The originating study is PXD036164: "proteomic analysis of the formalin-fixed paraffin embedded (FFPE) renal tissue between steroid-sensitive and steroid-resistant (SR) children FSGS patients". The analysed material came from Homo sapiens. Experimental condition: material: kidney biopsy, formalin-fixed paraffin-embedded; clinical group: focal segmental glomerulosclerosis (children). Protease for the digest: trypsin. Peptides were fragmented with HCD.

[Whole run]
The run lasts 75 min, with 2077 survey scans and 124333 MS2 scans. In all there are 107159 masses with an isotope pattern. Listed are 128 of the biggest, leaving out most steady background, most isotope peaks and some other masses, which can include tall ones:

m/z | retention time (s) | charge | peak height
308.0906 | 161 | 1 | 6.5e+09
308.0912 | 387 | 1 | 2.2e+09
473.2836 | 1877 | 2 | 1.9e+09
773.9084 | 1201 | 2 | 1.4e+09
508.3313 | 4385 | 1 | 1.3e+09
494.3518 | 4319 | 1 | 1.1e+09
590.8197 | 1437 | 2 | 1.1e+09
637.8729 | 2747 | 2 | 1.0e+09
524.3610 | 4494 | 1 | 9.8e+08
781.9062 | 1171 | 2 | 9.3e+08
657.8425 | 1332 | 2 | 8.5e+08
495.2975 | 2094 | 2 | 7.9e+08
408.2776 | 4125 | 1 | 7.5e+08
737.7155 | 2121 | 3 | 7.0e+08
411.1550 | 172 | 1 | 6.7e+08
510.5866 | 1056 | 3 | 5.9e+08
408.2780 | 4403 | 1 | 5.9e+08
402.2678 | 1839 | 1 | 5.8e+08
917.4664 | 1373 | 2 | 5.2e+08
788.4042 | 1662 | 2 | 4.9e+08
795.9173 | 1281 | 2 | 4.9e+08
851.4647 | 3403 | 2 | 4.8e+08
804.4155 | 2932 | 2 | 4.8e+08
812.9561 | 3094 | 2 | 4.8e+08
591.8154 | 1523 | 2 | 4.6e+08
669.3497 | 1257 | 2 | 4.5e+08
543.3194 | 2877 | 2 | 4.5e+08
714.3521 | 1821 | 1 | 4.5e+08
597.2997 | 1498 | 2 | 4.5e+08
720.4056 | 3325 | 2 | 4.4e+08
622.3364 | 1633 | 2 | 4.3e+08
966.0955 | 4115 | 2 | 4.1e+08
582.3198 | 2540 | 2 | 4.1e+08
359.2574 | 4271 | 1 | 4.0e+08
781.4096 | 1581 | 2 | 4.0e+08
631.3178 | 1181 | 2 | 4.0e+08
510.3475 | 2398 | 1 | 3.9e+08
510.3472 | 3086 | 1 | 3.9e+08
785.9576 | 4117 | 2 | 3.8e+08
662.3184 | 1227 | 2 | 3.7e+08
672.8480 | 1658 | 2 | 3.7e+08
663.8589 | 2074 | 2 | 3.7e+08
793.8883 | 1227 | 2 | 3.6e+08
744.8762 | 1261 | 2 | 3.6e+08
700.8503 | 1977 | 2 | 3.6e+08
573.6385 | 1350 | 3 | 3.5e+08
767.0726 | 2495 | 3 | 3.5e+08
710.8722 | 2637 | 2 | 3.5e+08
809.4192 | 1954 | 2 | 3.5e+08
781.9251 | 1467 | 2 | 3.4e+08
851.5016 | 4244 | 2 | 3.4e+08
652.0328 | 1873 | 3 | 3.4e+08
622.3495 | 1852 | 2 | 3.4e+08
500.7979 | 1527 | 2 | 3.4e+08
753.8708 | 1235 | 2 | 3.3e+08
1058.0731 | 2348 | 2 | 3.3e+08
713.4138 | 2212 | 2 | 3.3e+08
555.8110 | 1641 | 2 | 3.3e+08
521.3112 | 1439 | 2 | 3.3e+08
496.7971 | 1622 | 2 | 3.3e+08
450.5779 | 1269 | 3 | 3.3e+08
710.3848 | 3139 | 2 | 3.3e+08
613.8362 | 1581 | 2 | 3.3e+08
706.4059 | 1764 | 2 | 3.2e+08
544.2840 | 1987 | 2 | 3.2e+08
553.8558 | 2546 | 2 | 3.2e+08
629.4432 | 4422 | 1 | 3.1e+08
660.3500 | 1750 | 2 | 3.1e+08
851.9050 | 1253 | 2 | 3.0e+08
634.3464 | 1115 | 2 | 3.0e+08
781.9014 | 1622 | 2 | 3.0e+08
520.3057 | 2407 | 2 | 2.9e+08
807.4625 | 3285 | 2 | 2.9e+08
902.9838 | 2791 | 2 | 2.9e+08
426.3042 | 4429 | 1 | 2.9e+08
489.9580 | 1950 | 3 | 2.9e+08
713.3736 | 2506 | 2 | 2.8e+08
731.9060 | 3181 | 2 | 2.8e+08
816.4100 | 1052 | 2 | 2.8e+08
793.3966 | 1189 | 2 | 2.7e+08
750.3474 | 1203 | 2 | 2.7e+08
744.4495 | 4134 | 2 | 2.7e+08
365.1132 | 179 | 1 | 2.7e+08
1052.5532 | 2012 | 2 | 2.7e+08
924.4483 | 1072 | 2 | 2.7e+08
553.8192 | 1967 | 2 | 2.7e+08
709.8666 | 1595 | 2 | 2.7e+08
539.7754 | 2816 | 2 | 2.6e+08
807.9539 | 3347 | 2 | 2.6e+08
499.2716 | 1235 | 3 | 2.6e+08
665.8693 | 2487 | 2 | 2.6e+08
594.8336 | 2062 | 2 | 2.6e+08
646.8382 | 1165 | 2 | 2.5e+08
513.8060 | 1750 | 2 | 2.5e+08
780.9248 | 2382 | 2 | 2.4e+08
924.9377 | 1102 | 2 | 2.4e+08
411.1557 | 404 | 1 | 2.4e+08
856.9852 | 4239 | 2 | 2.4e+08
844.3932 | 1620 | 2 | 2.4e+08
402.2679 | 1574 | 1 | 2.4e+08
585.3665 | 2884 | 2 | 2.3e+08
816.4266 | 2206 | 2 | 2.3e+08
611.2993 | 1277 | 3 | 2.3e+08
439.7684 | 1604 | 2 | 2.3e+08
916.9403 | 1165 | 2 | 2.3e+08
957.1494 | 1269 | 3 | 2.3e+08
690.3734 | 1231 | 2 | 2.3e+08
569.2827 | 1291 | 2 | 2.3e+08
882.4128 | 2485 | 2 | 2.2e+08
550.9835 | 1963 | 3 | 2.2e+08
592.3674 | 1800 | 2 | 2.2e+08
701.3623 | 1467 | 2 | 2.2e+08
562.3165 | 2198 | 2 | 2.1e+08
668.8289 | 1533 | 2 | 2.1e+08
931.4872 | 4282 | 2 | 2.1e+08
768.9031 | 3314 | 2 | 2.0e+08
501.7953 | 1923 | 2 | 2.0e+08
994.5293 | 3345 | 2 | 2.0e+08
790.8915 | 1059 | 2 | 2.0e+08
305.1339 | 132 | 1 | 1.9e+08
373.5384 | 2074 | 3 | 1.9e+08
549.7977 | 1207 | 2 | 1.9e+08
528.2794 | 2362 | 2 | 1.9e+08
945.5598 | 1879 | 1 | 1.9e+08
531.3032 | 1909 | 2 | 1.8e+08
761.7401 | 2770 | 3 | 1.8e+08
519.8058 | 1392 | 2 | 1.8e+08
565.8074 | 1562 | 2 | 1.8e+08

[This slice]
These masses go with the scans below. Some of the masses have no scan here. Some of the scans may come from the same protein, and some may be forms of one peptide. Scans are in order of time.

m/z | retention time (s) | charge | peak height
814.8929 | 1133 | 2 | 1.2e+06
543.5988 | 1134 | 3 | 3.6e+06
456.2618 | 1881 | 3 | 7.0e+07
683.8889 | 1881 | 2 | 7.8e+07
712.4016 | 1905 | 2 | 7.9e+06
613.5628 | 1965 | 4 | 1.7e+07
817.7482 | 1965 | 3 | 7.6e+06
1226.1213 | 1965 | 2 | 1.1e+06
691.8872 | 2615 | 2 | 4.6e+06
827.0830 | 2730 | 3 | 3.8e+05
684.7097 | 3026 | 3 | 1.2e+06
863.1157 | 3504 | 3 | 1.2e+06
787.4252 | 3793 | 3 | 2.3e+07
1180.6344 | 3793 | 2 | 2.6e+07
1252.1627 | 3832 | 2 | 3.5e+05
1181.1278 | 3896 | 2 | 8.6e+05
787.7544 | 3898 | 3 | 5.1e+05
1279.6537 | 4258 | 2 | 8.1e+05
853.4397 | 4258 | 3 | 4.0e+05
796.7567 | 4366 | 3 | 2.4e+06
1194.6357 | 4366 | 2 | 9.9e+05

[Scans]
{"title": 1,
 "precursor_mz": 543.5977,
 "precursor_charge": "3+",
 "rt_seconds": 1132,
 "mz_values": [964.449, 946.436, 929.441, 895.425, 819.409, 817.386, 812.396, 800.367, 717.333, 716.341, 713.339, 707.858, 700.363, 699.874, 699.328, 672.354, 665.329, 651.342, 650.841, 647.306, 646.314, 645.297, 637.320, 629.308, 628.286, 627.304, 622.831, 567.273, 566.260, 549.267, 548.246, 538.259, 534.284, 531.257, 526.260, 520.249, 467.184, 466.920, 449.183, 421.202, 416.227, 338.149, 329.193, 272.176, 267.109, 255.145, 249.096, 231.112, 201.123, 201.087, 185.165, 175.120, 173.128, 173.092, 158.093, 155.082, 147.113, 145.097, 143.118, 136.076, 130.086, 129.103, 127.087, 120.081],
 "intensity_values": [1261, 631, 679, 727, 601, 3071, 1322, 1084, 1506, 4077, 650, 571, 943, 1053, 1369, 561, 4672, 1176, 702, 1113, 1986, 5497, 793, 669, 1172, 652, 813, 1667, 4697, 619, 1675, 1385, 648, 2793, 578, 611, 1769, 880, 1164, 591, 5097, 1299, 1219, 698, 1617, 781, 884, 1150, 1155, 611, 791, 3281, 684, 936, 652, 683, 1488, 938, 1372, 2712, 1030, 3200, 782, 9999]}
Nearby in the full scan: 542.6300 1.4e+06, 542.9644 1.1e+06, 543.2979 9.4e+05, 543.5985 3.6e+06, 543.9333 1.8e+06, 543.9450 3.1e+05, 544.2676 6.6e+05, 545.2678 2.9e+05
Identified fragments: y(1) at 175.120, y(2) at 272.176, y(3) at 329.193, y(4) at 416.227, y(5) at 531.257, y(6) at 645.297, y(7) at 716.341, y(8) at 817.386, y(9) at 964.449, y(12)(2+) at 646.314, b(2) at 267.109, b(3) at 338.149, b(4) at 467.184, b(5) at 566.260, b(6) at 665.329, b(7) at 812.396, y(1)-NH3 at 158.093, y(2)-NH3 at 255.145, y(8)-NH3 at 800.367, y(9)-H2O at 946.436, y(12)-H2O(2+) at 637.320, b(2)-H2O at 249.096, b(4)-H2O at 449.183, b(5)-H2O at 548.246, b(6)-H2O at 647.306, b(8)-H2O at 895.425, int GP-CO at 127.087, int TA-CO at 145.097, int GP at 155.082, int TA at 173.092, int AE at 201.087, immonium F at 120.081
Best hit: EHAEVVFTANDSGPR
Estimated confidence: confident, 99%
Protein: Transthyretin (TTR, P02766)

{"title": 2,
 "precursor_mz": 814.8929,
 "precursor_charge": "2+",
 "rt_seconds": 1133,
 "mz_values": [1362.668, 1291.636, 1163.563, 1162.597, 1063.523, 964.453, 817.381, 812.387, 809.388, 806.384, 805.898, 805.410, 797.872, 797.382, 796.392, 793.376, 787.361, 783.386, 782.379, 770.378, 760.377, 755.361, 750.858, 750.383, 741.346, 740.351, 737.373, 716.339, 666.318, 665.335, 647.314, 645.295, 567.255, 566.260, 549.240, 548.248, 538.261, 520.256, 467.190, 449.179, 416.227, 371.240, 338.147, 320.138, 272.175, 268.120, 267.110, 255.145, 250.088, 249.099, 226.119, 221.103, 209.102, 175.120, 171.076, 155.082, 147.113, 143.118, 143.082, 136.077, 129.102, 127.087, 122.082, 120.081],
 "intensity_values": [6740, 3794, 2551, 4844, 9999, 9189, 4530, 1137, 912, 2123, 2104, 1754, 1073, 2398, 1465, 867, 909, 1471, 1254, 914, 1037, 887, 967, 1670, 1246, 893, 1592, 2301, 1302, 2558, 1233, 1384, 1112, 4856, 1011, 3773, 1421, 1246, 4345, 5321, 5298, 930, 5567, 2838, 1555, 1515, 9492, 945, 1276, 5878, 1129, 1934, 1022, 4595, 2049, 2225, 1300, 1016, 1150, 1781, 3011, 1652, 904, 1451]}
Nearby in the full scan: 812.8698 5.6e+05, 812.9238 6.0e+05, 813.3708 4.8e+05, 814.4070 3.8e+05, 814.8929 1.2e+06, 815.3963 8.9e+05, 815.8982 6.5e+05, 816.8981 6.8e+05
Same neutral mass as scan 1, in a different charge state and at about the same time. The peaks in common include that scan's b(7), y(1), y(2), y(4), y(6), y(7), y(8) and y(9).
Identified fragments: y(1) at 175.120, y(2) at 272.175, y(4) at 416.227, y(6) at 645.295, y(7) at 716.339, y(8) at 817.381, y(9) at 964.453, y(10) at 1063.523, y(11) at 1162.597, y(12) at 1291.636, y(13) at 1362.668, b(2) at 267.110, b(3) at 338.147, b(4) at 467.190, b(5) at 566.260, b(6) at 665.335, b(7) at 812.387, y(2)-NH3 at 255.145, b(2)-H2O at 249.099, b(3)-H2O at 320.138, b(4)-H2O at 449.179, b(5)-H2O at 548.248, b(6)-H2O at 647.314, a(5) at 538.261, parent-H2O(2+) at 805.898, parent-NH3(2+) at 806.384, int GP-CO at 127.087, int GP at 155.082, int HA at 209.102, immonium F at 120.081
Best hit: EHAEVVFTANDSGPR
Estimated confidence: confident, 99%
Protein: Transthyretin (TTR, P02766)

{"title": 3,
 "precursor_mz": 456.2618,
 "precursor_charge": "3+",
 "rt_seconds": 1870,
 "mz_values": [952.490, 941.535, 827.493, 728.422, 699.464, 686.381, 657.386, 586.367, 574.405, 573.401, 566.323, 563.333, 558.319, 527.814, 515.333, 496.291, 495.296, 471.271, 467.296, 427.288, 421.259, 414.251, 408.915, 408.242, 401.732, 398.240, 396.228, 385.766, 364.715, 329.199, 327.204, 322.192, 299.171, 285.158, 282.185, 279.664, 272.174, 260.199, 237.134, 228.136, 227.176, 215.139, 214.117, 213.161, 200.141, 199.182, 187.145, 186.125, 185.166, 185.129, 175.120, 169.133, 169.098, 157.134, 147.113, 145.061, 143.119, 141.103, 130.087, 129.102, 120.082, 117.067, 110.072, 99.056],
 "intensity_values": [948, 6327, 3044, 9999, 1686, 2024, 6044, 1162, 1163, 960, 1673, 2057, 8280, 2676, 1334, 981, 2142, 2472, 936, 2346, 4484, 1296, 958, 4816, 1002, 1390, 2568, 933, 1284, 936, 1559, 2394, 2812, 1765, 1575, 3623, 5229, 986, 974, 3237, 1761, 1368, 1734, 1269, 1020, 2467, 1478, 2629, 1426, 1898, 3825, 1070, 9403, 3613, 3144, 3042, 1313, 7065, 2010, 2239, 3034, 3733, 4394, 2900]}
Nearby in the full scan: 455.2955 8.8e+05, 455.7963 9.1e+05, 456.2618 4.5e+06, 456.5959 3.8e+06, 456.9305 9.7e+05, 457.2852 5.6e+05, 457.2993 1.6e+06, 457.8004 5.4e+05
Identified fragments: y(1) at 175.120, y(2) at 322.192, y(3) at 421.259, y(4) at 558.319, y(4)(2+) at 279.664, y(5) at 657.386, y(5)(2+) at 329.199, y(6) at 728.422, y(6)(2+) at 364.715, y(7) at 827.493, y(7)(2+) at 414.251, y(8) at 941.535, y(8)(2+) at 471.271, y(9)(2+) at 527.814, y(10)(2+) at 563.333, y(11)(3+) at 408.242, b(2) at 145.061, a(2) at 117.067, a(3) at 214.117, int PA-CO at 141.103, int AI-CO at 157.134, int PA at 169.098, int AI at 185.129, int IN-CO at 200.141, int IN at 228.136, int VH at 237.134, int PAI at 282.185, int NVA at 285.158, int AIN at 299.171, int INV at 327.204, int PAIN at 396.228, int AINV at 398.240, int PAINV at 495.296, immonium H at 110.072, immonium F at 120.082
Best hit: GSPAINVAVHVFR
Estimated confidence: confident, 99%
Protein: Transthyretin (TTR, P02766)

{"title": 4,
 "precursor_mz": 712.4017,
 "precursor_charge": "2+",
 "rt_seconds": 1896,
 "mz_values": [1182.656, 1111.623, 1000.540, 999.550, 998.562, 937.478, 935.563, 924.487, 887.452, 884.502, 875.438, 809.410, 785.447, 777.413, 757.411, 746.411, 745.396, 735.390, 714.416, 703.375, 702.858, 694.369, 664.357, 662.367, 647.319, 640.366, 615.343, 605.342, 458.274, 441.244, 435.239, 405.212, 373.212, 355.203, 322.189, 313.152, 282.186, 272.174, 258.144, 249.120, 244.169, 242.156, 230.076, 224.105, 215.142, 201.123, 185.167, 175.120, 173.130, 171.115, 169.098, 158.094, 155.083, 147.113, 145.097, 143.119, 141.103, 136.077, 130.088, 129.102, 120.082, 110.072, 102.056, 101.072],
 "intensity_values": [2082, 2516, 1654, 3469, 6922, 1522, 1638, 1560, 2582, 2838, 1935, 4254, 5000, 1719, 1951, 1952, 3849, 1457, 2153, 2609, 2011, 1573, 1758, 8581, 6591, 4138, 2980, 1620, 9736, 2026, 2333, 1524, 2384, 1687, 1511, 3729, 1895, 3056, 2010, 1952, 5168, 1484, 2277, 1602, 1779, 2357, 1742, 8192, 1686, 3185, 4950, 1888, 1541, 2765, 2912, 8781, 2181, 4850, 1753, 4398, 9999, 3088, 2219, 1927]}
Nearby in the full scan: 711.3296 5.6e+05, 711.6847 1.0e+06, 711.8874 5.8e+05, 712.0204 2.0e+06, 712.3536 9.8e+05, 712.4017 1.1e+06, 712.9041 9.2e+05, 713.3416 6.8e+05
Against scan 3, this peptide measures about 57.03 Da heavier. The peaks in common include scan 3's y(1) and y(2). Shifted by that mass: scan 3's y(4) to 615.343, y(5) to 714.416, y(6) to 785.447, y(7) to 884.502, y(8) to 998.562.
Identified fragments: y(1) at 175.120, y(2) at 322.189, y(4) at 615.343, y(5) at 714.416, y(6) at 785.447, y(7) at 884.502, y(8) at 998.562, y(9) at 1111.623, y(10) at 1182.656, y(11)(2+) at 640.366, b(4) at 313.152, y(1)-NH3 at 158.094, b(3)-H2O at 224.105, parent-H2O(2+) at 703.375, immonium H at 110.072, immonium F at 120.082
Best hit: GSPAINVAVH[Carbamidomethyl]VFR
Estimated confidence: likely, 75%
Protein: Transthyretin (TTR, P02766), if the peptide is right

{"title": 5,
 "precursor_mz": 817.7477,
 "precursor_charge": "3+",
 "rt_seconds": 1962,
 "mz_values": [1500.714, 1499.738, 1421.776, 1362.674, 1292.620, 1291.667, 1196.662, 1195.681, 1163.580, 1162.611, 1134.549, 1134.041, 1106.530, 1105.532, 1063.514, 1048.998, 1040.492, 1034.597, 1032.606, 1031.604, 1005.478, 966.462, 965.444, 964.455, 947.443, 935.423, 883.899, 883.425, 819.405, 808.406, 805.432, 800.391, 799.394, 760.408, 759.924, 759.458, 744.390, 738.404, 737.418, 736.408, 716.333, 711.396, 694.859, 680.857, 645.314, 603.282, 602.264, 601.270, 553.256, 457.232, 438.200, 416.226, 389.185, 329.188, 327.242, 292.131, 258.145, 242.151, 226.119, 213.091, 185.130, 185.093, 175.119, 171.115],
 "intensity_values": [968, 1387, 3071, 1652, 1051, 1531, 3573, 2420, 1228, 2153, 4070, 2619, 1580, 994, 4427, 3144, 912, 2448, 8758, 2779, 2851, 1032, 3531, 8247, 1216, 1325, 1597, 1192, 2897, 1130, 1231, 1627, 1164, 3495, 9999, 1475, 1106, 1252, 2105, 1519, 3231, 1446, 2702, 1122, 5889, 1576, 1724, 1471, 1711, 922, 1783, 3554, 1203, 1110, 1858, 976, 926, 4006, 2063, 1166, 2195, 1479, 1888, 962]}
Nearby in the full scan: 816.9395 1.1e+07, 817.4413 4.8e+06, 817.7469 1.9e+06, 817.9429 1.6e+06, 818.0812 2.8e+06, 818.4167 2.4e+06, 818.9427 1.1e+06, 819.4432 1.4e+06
Against scan 1, the neutral mass is about 822.45 Da heavier. Shared peaks include that scan's y(1), y(3), y(4), y(7) and y(9).
Identified fragments: y(1) at 175.119, y(3) at 329.188, y(4) at 416.226, y(7) at 716.333, y(9) at 964.455, y(10) at 1063.514, y(13) at 1362.674, y(14) at 1499.738, y(16)(2+) at 883.425, y(18)(2+) at 1005.478, y(19)(2+) at 1048.998, y(20)(2+) at 1105.532, y(21)(2+) at 1134.041, b(2) at 185.130, b(3) at 242.151, b(12)(2+) at 645.314, b(13)(2+) at 694.859, b(14)(2+) at 744.390, y(19)-NH3(2+) at 1040.492, b(8)-H2O at 805.432, int GIS at 258.145, y(21)(2+) iso1 at 1134.549
Best hit: ALGISPFHEHAEVVFTANDSGPR
Estimated confidence: confident, 99%
Protein: Transthyretin (TTR, P02766)

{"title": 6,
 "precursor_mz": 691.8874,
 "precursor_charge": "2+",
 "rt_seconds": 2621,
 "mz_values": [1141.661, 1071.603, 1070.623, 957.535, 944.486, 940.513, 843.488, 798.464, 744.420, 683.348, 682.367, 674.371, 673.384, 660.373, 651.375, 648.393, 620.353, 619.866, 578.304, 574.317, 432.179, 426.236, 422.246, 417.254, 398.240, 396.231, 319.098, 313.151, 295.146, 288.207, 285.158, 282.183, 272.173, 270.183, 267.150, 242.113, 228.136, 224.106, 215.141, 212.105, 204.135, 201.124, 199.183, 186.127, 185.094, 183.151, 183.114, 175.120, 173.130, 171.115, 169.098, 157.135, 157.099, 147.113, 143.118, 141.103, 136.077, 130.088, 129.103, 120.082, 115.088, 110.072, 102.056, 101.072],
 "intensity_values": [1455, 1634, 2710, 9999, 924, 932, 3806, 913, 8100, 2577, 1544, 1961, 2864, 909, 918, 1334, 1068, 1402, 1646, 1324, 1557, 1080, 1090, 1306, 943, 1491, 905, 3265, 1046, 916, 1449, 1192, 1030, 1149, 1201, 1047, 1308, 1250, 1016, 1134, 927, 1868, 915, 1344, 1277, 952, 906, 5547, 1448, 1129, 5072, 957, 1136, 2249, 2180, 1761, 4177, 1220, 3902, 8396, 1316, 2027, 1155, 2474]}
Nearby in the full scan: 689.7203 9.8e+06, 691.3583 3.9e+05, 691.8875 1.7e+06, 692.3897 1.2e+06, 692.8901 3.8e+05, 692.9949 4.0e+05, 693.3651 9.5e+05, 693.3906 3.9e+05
Against scan 3, this peptide measures about 16.00 Da heavier. The peaks in common include scan 3's y(1). Moved by the same mass, divided by the ion's charge: that scan's y(4) to 574.317, y(5) to 673.384, y(6) to 744.420, y(7) to 843.488, y(7)(2+) to 422.246.
Identified fragments: y(1) at 175.120, y(4) at 574.317, y(5) at 673.384, y(6) at 744.420, y(7) at 843.488, y(7)(2+) at 422.246, y(8) at 957.535, y(9) at 1070.623, y(10) at 1141.661, y(11)(2+) at 619.866, b(3) at 242.113, b(4) at 313.151, b(5) at 426.236, y(8)-NH3 at 940.513, b(3)-H2O at 224.106, b(4)-H2O at 295.146, b(10)-H2O at 944.486, a(4) at 285.158, a(5) at 398.240, int PA-CO at 141.103, int VA-CO at 143.118, int SP-CO at 157.099, int PA at 169.098, int VA at 171.115, int SP at 185.094, int IN at 228.136, int VAV at 270.183, int PAI at 282.183, immonium H at 110.072, immonium F at 120.082
Best hit: GSPAINVAVH[Oxidation]VFR
Estimated confidence: likely, 70%
Protein: Transthyretin (TTR, P02766), if the peptide is right

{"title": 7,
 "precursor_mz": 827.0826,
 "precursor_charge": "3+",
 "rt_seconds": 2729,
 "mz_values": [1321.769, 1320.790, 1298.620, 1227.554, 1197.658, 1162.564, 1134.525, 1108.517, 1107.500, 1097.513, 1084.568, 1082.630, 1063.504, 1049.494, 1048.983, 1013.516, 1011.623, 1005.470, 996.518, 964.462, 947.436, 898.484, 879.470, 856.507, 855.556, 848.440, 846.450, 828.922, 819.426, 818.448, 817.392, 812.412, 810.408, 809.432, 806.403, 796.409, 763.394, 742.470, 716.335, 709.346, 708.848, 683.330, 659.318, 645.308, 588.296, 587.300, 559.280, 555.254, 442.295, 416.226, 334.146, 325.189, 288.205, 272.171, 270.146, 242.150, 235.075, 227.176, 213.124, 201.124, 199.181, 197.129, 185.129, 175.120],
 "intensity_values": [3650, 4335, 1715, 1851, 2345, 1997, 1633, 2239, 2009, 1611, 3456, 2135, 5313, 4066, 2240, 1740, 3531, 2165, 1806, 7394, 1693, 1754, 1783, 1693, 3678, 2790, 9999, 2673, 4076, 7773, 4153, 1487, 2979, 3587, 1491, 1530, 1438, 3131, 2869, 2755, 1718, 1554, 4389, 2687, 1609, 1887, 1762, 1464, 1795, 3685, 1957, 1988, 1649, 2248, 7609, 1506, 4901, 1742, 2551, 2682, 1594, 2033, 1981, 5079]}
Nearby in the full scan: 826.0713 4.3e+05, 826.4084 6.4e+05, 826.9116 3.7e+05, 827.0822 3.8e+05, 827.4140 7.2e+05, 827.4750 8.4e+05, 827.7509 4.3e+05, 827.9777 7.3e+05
Compared with scan 5, the neutral mass is about 28.00 Da heavier. Shared peaks include that scan's y(1), y(4), y(7), y(9), y(10), y(18)(2+) and y(19)(2+). Moved by the same mass, divided by the ion's charge: scan 5's b(12)(2+) to 659.318, b(13)(2+) to 708.848.
Identified fragments: y(1) at 175.120, y(2) at 272.171, y(4) at 416.226, y(6) at 645.308, y(7) at 716.335, y(8) at 817.392, y(9) at 964.462, y(10) at 1063.504, y(11) at 1162.564, y(18)(2+) at 1005.470, y(19)(2+) at 1048.983, b(2) at 213.124, b(3) at 270.146, b(10)(2+) at 559.280, b(12)(2+) at 659.318, b(13)(2+) at 708.848, y(9)-NH3 at 947.436, a(2) at 185.129, a(3) at 242.150, b(13)(2+) iso1 at 709.346
Best hit: [Formyl]-ALGISPFHEHAEVVFTANDSGPR
Estimated confidence: probable, 85%
Protein: Transthyretin (TTR, P02766)

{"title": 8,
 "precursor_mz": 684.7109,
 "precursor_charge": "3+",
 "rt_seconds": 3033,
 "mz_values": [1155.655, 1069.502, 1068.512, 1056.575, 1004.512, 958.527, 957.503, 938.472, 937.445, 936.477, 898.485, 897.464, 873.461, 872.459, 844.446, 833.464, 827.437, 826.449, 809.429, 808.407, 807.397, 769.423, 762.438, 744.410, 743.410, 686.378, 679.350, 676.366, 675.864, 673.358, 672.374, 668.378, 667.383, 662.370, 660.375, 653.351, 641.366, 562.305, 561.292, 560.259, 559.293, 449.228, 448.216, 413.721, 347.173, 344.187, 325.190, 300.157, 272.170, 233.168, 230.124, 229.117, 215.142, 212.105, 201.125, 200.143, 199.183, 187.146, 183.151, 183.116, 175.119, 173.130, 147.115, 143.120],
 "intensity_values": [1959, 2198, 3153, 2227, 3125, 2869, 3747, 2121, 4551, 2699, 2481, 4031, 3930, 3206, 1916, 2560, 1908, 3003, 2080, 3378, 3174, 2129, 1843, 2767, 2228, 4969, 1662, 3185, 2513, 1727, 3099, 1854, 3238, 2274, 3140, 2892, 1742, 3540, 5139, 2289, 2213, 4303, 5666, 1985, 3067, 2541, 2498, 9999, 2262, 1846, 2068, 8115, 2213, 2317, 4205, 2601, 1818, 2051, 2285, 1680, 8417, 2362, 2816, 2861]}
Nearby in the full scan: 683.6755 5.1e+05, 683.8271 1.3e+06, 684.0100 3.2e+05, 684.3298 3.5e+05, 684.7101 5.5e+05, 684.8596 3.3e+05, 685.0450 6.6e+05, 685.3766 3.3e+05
Identified fragments: no ion series assigned
Best hit: unknown

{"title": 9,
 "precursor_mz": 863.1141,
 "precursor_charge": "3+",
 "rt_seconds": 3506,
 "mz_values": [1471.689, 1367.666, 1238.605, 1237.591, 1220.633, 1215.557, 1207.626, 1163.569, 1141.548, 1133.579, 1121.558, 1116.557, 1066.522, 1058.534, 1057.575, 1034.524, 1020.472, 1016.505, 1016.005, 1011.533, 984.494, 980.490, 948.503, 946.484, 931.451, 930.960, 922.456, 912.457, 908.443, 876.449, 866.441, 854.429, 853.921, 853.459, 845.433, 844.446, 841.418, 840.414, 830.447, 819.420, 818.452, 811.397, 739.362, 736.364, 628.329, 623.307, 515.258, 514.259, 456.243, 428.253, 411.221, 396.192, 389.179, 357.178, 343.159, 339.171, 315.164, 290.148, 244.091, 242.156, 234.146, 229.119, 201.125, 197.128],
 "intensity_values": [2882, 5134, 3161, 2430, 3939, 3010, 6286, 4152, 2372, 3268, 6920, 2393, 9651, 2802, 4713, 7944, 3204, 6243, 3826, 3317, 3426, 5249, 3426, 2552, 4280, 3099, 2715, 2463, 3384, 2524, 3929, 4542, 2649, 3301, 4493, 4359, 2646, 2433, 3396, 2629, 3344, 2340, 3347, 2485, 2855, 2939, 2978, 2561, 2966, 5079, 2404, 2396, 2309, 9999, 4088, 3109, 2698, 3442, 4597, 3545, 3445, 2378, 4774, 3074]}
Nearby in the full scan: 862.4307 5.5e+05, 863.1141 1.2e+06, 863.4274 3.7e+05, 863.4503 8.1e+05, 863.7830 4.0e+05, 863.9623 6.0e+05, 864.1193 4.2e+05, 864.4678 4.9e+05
Identified fragments: y(2) at 234.146, y(5) at 623.307, y(8) at 908.443, y(11) at 1121.558, y(12) at 1220.633, y(14)(2+) at 736.364, y(16)(2+) at 866.441, y(17)(2+) at 930.960, y(18)(2+) at 980.490, y(19)(2+) at 1016.005, y(20)(2+) at 1066.522, y(24)(2+) at 1237.591, b(4) at 357.178, b(5) at 456.243, b(7) at 628.329, y(8)-CH4SO at 844.446, y(17)-NH3(2+) at 922.456, y(18)-CH4SO(2+) at 948.503, b(4)-H2O at 339.171, a(5) at 428.253, int GAD at 244.091, int GADV at 343.159, y(19)(2+) iso1 at 1016.505
Best hit: LGADVTAVEFLGH[Carbamidomethyl]VGGVGIDM[Oxidation]EISK
Estimated confidence: likely, 70%
Protein: Dihydrolipoyl dehydrogenase, mitochondrial (DLD, P09622), if the peptide is right

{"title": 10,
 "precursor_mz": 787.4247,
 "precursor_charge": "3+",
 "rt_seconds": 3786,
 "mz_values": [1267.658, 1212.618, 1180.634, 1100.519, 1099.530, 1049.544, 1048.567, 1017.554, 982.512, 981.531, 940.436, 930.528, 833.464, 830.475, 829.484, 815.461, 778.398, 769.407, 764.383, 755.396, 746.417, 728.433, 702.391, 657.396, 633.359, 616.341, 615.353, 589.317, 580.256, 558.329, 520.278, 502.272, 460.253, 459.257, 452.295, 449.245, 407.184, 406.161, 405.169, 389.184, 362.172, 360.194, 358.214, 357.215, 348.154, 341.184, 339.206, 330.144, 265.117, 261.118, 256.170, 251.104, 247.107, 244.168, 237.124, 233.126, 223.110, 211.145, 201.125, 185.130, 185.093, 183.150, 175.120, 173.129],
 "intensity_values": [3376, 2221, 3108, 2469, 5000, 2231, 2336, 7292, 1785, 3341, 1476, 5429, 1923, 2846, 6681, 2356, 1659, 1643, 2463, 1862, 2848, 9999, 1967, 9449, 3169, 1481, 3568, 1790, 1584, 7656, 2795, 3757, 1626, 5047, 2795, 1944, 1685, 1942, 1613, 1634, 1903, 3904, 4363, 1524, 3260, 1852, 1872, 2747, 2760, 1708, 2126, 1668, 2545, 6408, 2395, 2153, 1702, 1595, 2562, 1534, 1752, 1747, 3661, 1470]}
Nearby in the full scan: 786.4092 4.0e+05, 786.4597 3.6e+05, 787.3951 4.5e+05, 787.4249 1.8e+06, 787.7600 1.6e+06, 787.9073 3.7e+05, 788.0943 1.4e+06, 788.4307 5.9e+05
Identified fragments: y(2) at 244.168, y(3) at 358.214, y(4) at 459.257, y(5) at 558.329, y(6) at 657.396, y(7) at 728.433, y(8) at 829.484, y(10) at 1017.554, y(12) at 1267.658, y(14)(2+) at 764.383, y(20)(2+) at 1048.567, b(2) at 265.117, b(4) at 449.245, b(5) at 520.278, b(6) at 633.359, b(8) at 833.464, b(9) at 930.528, b(11) at 1180.634, y(3)-NH3 at 341.184, y(14)-H2O(2+) at 755.396, b(2)-H2O at 247.107, b(3)-H2O at 360.194, b(5)-H2O at 502.272, b(6)-H2O at 615.353, b(8)-H2O at 815.461, a(2) at 237.124, int LS-CO at 173.129, int SP at 185.093, int IA at 185.130, int LS at 201.125, int YS-CO at 223.110, int YS at 251.104, int SPY-H2O at 330.144, int SPY at 348.154, int TIAA at 357.215
Best hit: YTIAALLSPYSYSTTAVVTNPK
Estimated confidence: confident, 99%
Protein: Transthyretin (TTR, P02766)

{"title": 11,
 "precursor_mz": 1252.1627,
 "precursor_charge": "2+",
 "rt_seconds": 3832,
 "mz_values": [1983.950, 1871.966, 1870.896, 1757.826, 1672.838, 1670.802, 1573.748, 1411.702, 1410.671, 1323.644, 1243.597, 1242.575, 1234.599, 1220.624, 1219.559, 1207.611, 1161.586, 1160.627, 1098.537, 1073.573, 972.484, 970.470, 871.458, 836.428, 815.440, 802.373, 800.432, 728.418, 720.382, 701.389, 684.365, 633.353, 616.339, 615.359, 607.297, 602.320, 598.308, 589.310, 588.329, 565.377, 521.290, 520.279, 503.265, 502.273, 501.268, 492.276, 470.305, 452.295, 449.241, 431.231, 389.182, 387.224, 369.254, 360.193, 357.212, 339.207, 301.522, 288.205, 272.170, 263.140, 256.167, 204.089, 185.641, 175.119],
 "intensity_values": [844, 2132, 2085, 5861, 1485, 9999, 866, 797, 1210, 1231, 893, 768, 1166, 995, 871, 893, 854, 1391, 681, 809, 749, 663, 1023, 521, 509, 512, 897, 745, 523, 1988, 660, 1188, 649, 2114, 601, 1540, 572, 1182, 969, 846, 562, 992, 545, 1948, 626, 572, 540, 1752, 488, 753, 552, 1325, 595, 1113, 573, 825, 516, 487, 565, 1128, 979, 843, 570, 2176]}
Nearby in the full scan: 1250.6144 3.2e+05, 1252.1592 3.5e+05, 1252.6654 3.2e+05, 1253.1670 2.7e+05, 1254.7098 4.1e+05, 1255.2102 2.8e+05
Compared with scan 10, this peptide measures about 143.06 Da heavier. Shared peaks include scan 10's b(4), b(5) and b(6). Shifted by that mass: scan 10's y(2) to 387.224 (y(3) here), y(3) to 501.268 (y(4) here), y(4) to 602.320 (y(5) here), y(5) to 701.389 (y(6) here), y(10) to 1160.627 (y(11) here).
Identified fragments: y(3) at 387.224, y(4) at 501.268, y(5) at 602.320, y(6) at 701.389, y(10) at 1073.573, y(11) at 1160.627, y(14) at 1573.748, y(15) at 1670.802, y(16) at 1757.826, b(4) at 449.241, b(5) at 520.279, b(6) at 633.353, y(6)-NH3 at 684.365, b(3)-H2O at 360.193, b(4)-H2O at 431.231, b(5)-H2O at 502.273, b(6)-H2O at 615.359, int IAA at 256.167, int TIAA at 357.212
Best hit: YTIAALLSPYSYSTTAVVTNPK[Methyl]E
Estimated confidence: likely, 70%
Close rivals: YTIAALLSPYSYSTTAVVTNPKE[Methyl] (unlikely, 20%)
Same sequence; the site is what is uncertain.
Protein: Transthyretin (TTR, P02766)

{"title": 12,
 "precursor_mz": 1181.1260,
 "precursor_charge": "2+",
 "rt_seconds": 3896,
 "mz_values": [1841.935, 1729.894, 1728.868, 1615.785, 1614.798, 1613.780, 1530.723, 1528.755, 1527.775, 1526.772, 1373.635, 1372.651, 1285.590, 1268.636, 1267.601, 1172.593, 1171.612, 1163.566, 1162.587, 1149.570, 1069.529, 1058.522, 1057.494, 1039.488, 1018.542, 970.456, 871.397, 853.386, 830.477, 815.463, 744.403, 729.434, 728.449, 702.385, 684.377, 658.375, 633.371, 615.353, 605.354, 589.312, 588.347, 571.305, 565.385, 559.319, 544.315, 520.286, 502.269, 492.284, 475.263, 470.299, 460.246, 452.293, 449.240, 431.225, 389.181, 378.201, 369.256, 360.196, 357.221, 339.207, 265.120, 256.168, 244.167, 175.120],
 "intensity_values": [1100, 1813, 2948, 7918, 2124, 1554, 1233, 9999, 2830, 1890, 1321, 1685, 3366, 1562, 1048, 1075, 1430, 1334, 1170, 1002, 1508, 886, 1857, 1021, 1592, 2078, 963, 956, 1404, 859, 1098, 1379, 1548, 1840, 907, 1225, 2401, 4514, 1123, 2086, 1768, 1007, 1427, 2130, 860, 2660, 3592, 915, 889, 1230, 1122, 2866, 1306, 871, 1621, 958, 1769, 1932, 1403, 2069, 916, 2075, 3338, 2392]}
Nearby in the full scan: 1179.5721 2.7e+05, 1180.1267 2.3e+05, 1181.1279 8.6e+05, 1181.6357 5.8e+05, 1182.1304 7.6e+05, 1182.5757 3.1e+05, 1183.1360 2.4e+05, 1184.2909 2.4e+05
Against scan 10, this peptide measures about 0.99 Da heavier. Recurring here: scan 10's b(2), b(4), b(5), b(6) and y(2). Moved by the same mass: scan 10's y(4) to 460.246, y(5) to 559.319, y(6) to 658.375, y(8) to 830.477, y(10) to 1018.542.
Identified fragments: y(2) at 244.167, y(4) at 460.246, y(5) at 559.319, y(6) at 658.375, y(8) at 830.477, y(10) at 1018.542, y(12) at 1268.636, y(14) at 1528.755, y(15) at 1615.785, y(16) at 1728.868, y(17) at 1841.935, b(2) at 265.120, b(3) at 378.201, b(4) at 449.240, b(5) at 520.286, b(6) at 633.371, b(3)-H2O at 360.196, b(4)-H2O at 431.225, b(5)-H2O at 502.269, b(6)-H2O at 615.353, b(8)-H2O at 815.463, b(15)-H2O at 1614.798, a(5) at 492.284, parent-NH3(2+) at 1172.593, int IAA at 256.168
Best hit: YTIAALLSPYSYSTTAVVTN[Deamidated]PK
Estimated confidence: probable, 95%
Protein: Transthyretin (TTR, P02766)

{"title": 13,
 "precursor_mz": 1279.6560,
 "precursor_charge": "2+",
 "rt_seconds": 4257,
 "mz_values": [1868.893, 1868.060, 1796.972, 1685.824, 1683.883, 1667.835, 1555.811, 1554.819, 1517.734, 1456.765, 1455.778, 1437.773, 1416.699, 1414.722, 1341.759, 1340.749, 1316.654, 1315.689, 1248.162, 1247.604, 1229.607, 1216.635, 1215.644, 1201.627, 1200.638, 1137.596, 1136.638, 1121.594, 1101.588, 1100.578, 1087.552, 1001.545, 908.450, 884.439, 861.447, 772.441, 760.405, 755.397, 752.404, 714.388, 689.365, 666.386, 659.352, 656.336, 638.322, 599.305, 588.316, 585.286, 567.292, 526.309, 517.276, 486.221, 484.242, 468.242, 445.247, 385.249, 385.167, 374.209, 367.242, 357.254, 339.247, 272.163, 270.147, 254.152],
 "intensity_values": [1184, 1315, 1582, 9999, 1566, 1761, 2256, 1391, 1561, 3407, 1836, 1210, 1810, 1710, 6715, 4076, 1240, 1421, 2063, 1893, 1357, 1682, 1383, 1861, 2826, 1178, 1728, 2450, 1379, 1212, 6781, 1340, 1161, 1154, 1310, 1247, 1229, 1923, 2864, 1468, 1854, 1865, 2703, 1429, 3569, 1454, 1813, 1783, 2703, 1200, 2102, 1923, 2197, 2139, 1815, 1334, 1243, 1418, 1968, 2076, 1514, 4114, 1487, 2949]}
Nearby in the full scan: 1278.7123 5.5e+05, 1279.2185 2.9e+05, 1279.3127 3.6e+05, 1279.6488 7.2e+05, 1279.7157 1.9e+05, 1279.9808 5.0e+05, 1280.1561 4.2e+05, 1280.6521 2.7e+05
Identified fragments: y(8) at 908.450, y(14) at 1414.722, y(21)(2+) at 1087.552, b(3) at 270.147, b(4) at 385.167, b(5) at 484.242, b(6) at 585.286, b(7) at 656.336, b(8) at 755.397, b(9) at 884.439, b(12) at 1201.627, b(7)-H2O at 638.322
Best hit: [Formyl]-LGADVTAVEFLGHVGGVGIDM[Oxidation]EISK
Estimated confidence: possible, 40%
Protein: Dihydrolipoyl dehydrogenase, mitochondrial (DLD, P09622), if the peptide is right

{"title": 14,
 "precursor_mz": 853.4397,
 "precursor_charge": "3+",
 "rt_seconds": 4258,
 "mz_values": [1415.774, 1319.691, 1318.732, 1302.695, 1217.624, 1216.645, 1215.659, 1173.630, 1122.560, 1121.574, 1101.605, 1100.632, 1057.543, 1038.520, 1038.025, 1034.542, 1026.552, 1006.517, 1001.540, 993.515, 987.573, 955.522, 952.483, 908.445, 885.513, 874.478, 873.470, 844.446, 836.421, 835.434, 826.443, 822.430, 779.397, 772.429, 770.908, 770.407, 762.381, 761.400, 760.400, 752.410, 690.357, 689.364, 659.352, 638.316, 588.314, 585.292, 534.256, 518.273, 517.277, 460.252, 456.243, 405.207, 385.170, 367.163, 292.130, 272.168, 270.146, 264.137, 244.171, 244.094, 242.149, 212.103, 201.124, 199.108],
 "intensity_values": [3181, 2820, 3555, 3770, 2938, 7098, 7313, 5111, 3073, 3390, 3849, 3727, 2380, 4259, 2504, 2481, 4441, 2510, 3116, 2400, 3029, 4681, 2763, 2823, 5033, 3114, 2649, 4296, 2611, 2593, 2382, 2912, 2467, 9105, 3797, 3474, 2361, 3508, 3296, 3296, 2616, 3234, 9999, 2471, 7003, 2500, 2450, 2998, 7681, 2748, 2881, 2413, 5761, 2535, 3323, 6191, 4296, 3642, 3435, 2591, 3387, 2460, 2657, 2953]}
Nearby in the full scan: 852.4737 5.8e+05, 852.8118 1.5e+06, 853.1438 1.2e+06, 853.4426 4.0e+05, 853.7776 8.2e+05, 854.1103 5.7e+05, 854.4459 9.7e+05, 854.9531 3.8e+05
Identified fragments: y(8) at 908.445, y(20)(2+) at 1038.025, b(2) at 199.108, b(3) at 270.146, b(4) at 385.170, b(6) at 585.292, y(8)-CH4SO at 844.446, b(4)-H2O at 367.163, b(7)-H2O at 638.316, a(3) at 242.149, y(20)(2+) iso1 at 1038.520
Best hit: [Formyl]-LGADVTAVEFLGHVGGVGIDM[Oxidation]EISK
Estimated confidence: possible, 40%
Protein: Dihydrolipoyl dehydrogenase, mitochondrial (DLD, P09622), if the peptide is right

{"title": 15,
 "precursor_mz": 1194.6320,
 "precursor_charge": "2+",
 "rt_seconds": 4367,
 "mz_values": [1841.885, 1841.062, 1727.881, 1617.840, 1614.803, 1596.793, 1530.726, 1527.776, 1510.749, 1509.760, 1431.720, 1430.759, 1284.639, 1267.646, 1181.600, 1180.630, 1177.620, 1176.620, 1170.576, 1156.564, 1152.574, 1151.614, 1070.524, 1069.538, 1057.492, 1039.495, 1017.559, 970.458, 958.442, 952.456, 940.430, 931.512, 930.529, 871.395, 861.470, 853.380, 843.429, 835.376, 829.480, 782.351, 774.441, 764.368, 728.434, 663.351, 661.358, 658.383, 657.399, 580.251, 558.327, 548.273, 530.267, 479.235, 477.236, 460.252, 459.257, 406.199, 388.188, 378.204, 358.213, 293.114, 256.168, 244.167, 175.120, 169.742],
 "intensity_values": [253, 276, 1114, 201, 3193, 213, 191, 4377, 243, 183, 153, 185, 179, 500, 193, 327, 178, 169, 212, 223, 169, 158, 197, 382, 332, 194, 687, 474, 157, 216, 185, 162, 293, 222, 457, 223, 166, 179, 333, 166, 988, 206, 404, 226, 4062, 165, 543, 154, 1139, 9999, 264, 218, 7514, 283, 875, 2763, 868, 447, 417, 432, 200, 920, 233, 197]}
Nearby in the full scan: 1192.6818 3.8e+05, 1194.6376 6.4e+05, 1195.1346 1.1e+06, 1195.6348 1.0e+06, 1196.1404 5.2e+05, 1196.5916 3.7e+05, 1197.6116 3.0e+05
Relative to scan 10, this peptide measures about 28.00 Da heavier. The peaks in common include scan 10's y(3), y(4), y(5), y(6), y(7), y(8), y(10) and y(12). Moved by the same mass: scan 10's b(2) to 293.114, b(4) to 477.236, b(5) to 548.273, b(6) to 661.358, b(8) to 861.470.
Identified fragments: y(2) at 244.167, y(3) at 358.213, y(4) at 459.257, y(5) at 558.327, y(6) at 657.399, y(7) at 728.434, y(8) at 829.480, y(9) at 930.529, y(10) at 1017.559, y(11) at 1180.630, y(12) at 1267.646, y(14) at 1527.776, y(15) at 1614.803, y(16) at 1727.881, b(2) at 293.114, b(3) at 406.199, b(4) at 477.236, b(5) at 548.273, b(6) at 661.358, b(7) at 774.441, b(8) at 861.470, y(14)-H2O at 1509.760, y(14)-NH3 at 1510.749, y(15)-H2O at 1596.793, b(3)-H2O at 388.188, b(5)-H2O at 530.267, a(3) at 378.204, int IAA at 256.168
Best hit: [Formyl]-YTIAALLSPYSYSTTAVVTNPK
Estimated confidence: probable, 90%
Protein: Transthyretin (TTR, P02766)

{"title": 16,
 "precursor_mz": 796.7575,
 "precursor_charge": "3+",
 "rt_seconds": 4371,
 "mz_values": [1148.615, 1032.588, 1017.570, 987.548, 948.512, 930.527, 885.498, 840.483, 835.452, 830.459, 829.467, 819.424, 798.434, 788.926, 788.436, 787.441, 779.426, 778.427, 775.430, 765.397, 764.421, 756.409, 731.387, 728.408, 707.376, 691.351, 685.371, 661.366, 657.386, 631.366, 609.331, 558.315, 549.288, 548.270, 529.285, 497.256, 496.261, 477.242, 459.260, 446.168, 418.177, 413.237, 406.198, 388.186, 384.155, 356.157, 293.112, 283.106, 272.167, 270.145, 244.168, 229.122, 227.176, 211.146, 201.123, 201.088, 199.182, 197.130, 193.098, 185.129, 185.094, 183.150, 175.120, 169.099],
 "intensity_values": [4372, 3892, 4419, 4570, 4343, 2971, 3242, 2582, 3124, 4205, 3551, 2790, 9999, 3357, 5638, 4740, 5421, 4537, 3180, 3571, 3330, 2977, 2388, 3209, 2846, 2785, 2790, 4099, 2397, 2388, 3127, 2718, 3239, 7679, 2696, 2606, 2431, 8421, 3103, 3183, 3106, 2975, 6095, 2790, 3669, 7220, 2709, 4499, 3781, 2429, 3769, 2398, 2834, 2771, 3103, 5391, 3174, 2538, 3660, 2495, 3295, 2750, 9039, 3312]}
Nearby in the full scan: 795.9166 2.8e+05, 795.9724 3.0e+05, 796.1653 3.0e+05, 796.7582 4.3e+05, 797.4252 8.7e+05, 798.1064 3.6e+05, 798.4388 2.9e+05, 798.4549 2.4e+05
The same neutral mass as scan 15, at another charge and at about the same time. The peaks in common include scan 15's b(6), y(2), y(4), y(5), y(6), y(8), y(9) and y(10).
Identified fragments: y(2) at 244.168, y(4) at 459.260, y(5) at 558.315, y(6) at 657.386, y(8) at 829.467, y(9) at 930.527, y(10) at 1017.570, b(2) at 293.112, b(3) at 406.198, b(4) at 477.242, b(5) at 548.270, b(6) at 661.366, b(3)-H2O at 388.186
Best hit: [Formyl]-YTIAALLSPYSYSTTAVVTNPK
Estimated confidence: probable, 90%
Protein: Transthyretin (TTR, P02766)

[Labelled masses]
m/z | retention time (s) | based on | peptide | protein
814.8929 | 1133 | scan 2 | EHAEVVFTANDSGPR | TTR
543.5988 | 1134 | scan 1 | EHAEVVFTANDSGPR | TTR
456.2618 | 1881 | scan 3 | GSPAINVAVHVFR | TTR
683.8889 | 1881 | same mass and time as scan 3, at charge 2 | GSPAINVAVHVFR | TTR
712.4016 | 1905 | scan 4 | GSPAINVAVH[Carbamidomethyl]VFR (uncertain) | TTR, if the peptide is right
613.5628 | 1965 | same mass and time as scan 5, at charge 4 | ALGISPFHEHAEVVFTANDSGPR | TTR
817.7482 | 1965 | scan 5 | ALGISPFHEHAEVVFTANDSGPR | TTR
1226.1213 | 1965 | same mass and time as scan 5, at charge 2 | ALGISPFHEHAEVVFTANDSGPR | TTR
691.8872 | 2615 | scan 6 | GSPAINVAVH[Oxidation]VFR (uncertain) | TTR, if the peptide is right
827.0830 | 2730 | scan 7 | [Formyl]-ALGISPFHEHAEVVFTANDSGPR | TTR
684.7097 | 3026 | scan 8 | no label | -
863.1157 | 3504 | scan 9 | LGADVTAVEFLGH[Carbamidomethyl]VGGVGIDM[Oxidation]EISK (uncertain) | DLD, if the peptide is right
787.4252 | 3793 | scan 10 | YTIAALLSPYSYSTTAVVTNPK | TTR
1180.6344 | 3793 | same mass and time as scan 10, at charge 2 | YTIAALLSPYSYSTTAVVTNPK | TTR
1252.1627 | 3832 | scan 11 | YTIAALLSPYSYSTTAVVTNPK[Methyl]E (site uncertain) | TTR
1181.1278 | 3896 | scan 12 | YTIAALLSPYSYSTTAVVTN[Deamidated]PK | TTR
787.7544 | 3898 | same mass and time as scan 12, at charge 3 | YTIAALLSPYSYSTTAVVTN[Deamidated]PK | TTR
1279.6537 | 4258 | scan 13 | [Formyl]-LGADVTAVEFLGHVGGVGIDM[Oxidation]EISK (only a guess) | DLD, if the peptide is right
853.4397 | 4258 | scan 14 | [Formyl]-LGADVTAVEFLGHVGGVGIDM[Oxidation]EISK (only a guess) | DLD, if the peptide is right
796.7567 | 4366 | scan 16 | [Formyl]-YTIAALLSPYSYSTTAVVTNPK | TTR
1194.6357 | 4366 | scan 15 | [Formyl]-YTIAALLSPYSYSTTAVVTNPK | TTR

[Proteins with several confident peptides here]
- Scans 1, 2, 3, 5, 7, 10, 11, 12, 15 and 16: 5 peptides of Transthyretin (TTR, P02766). These scans cover residues 42-54, 101-123 and 125-147 of its 147 residues. Scans 4 and 6 may belong here too.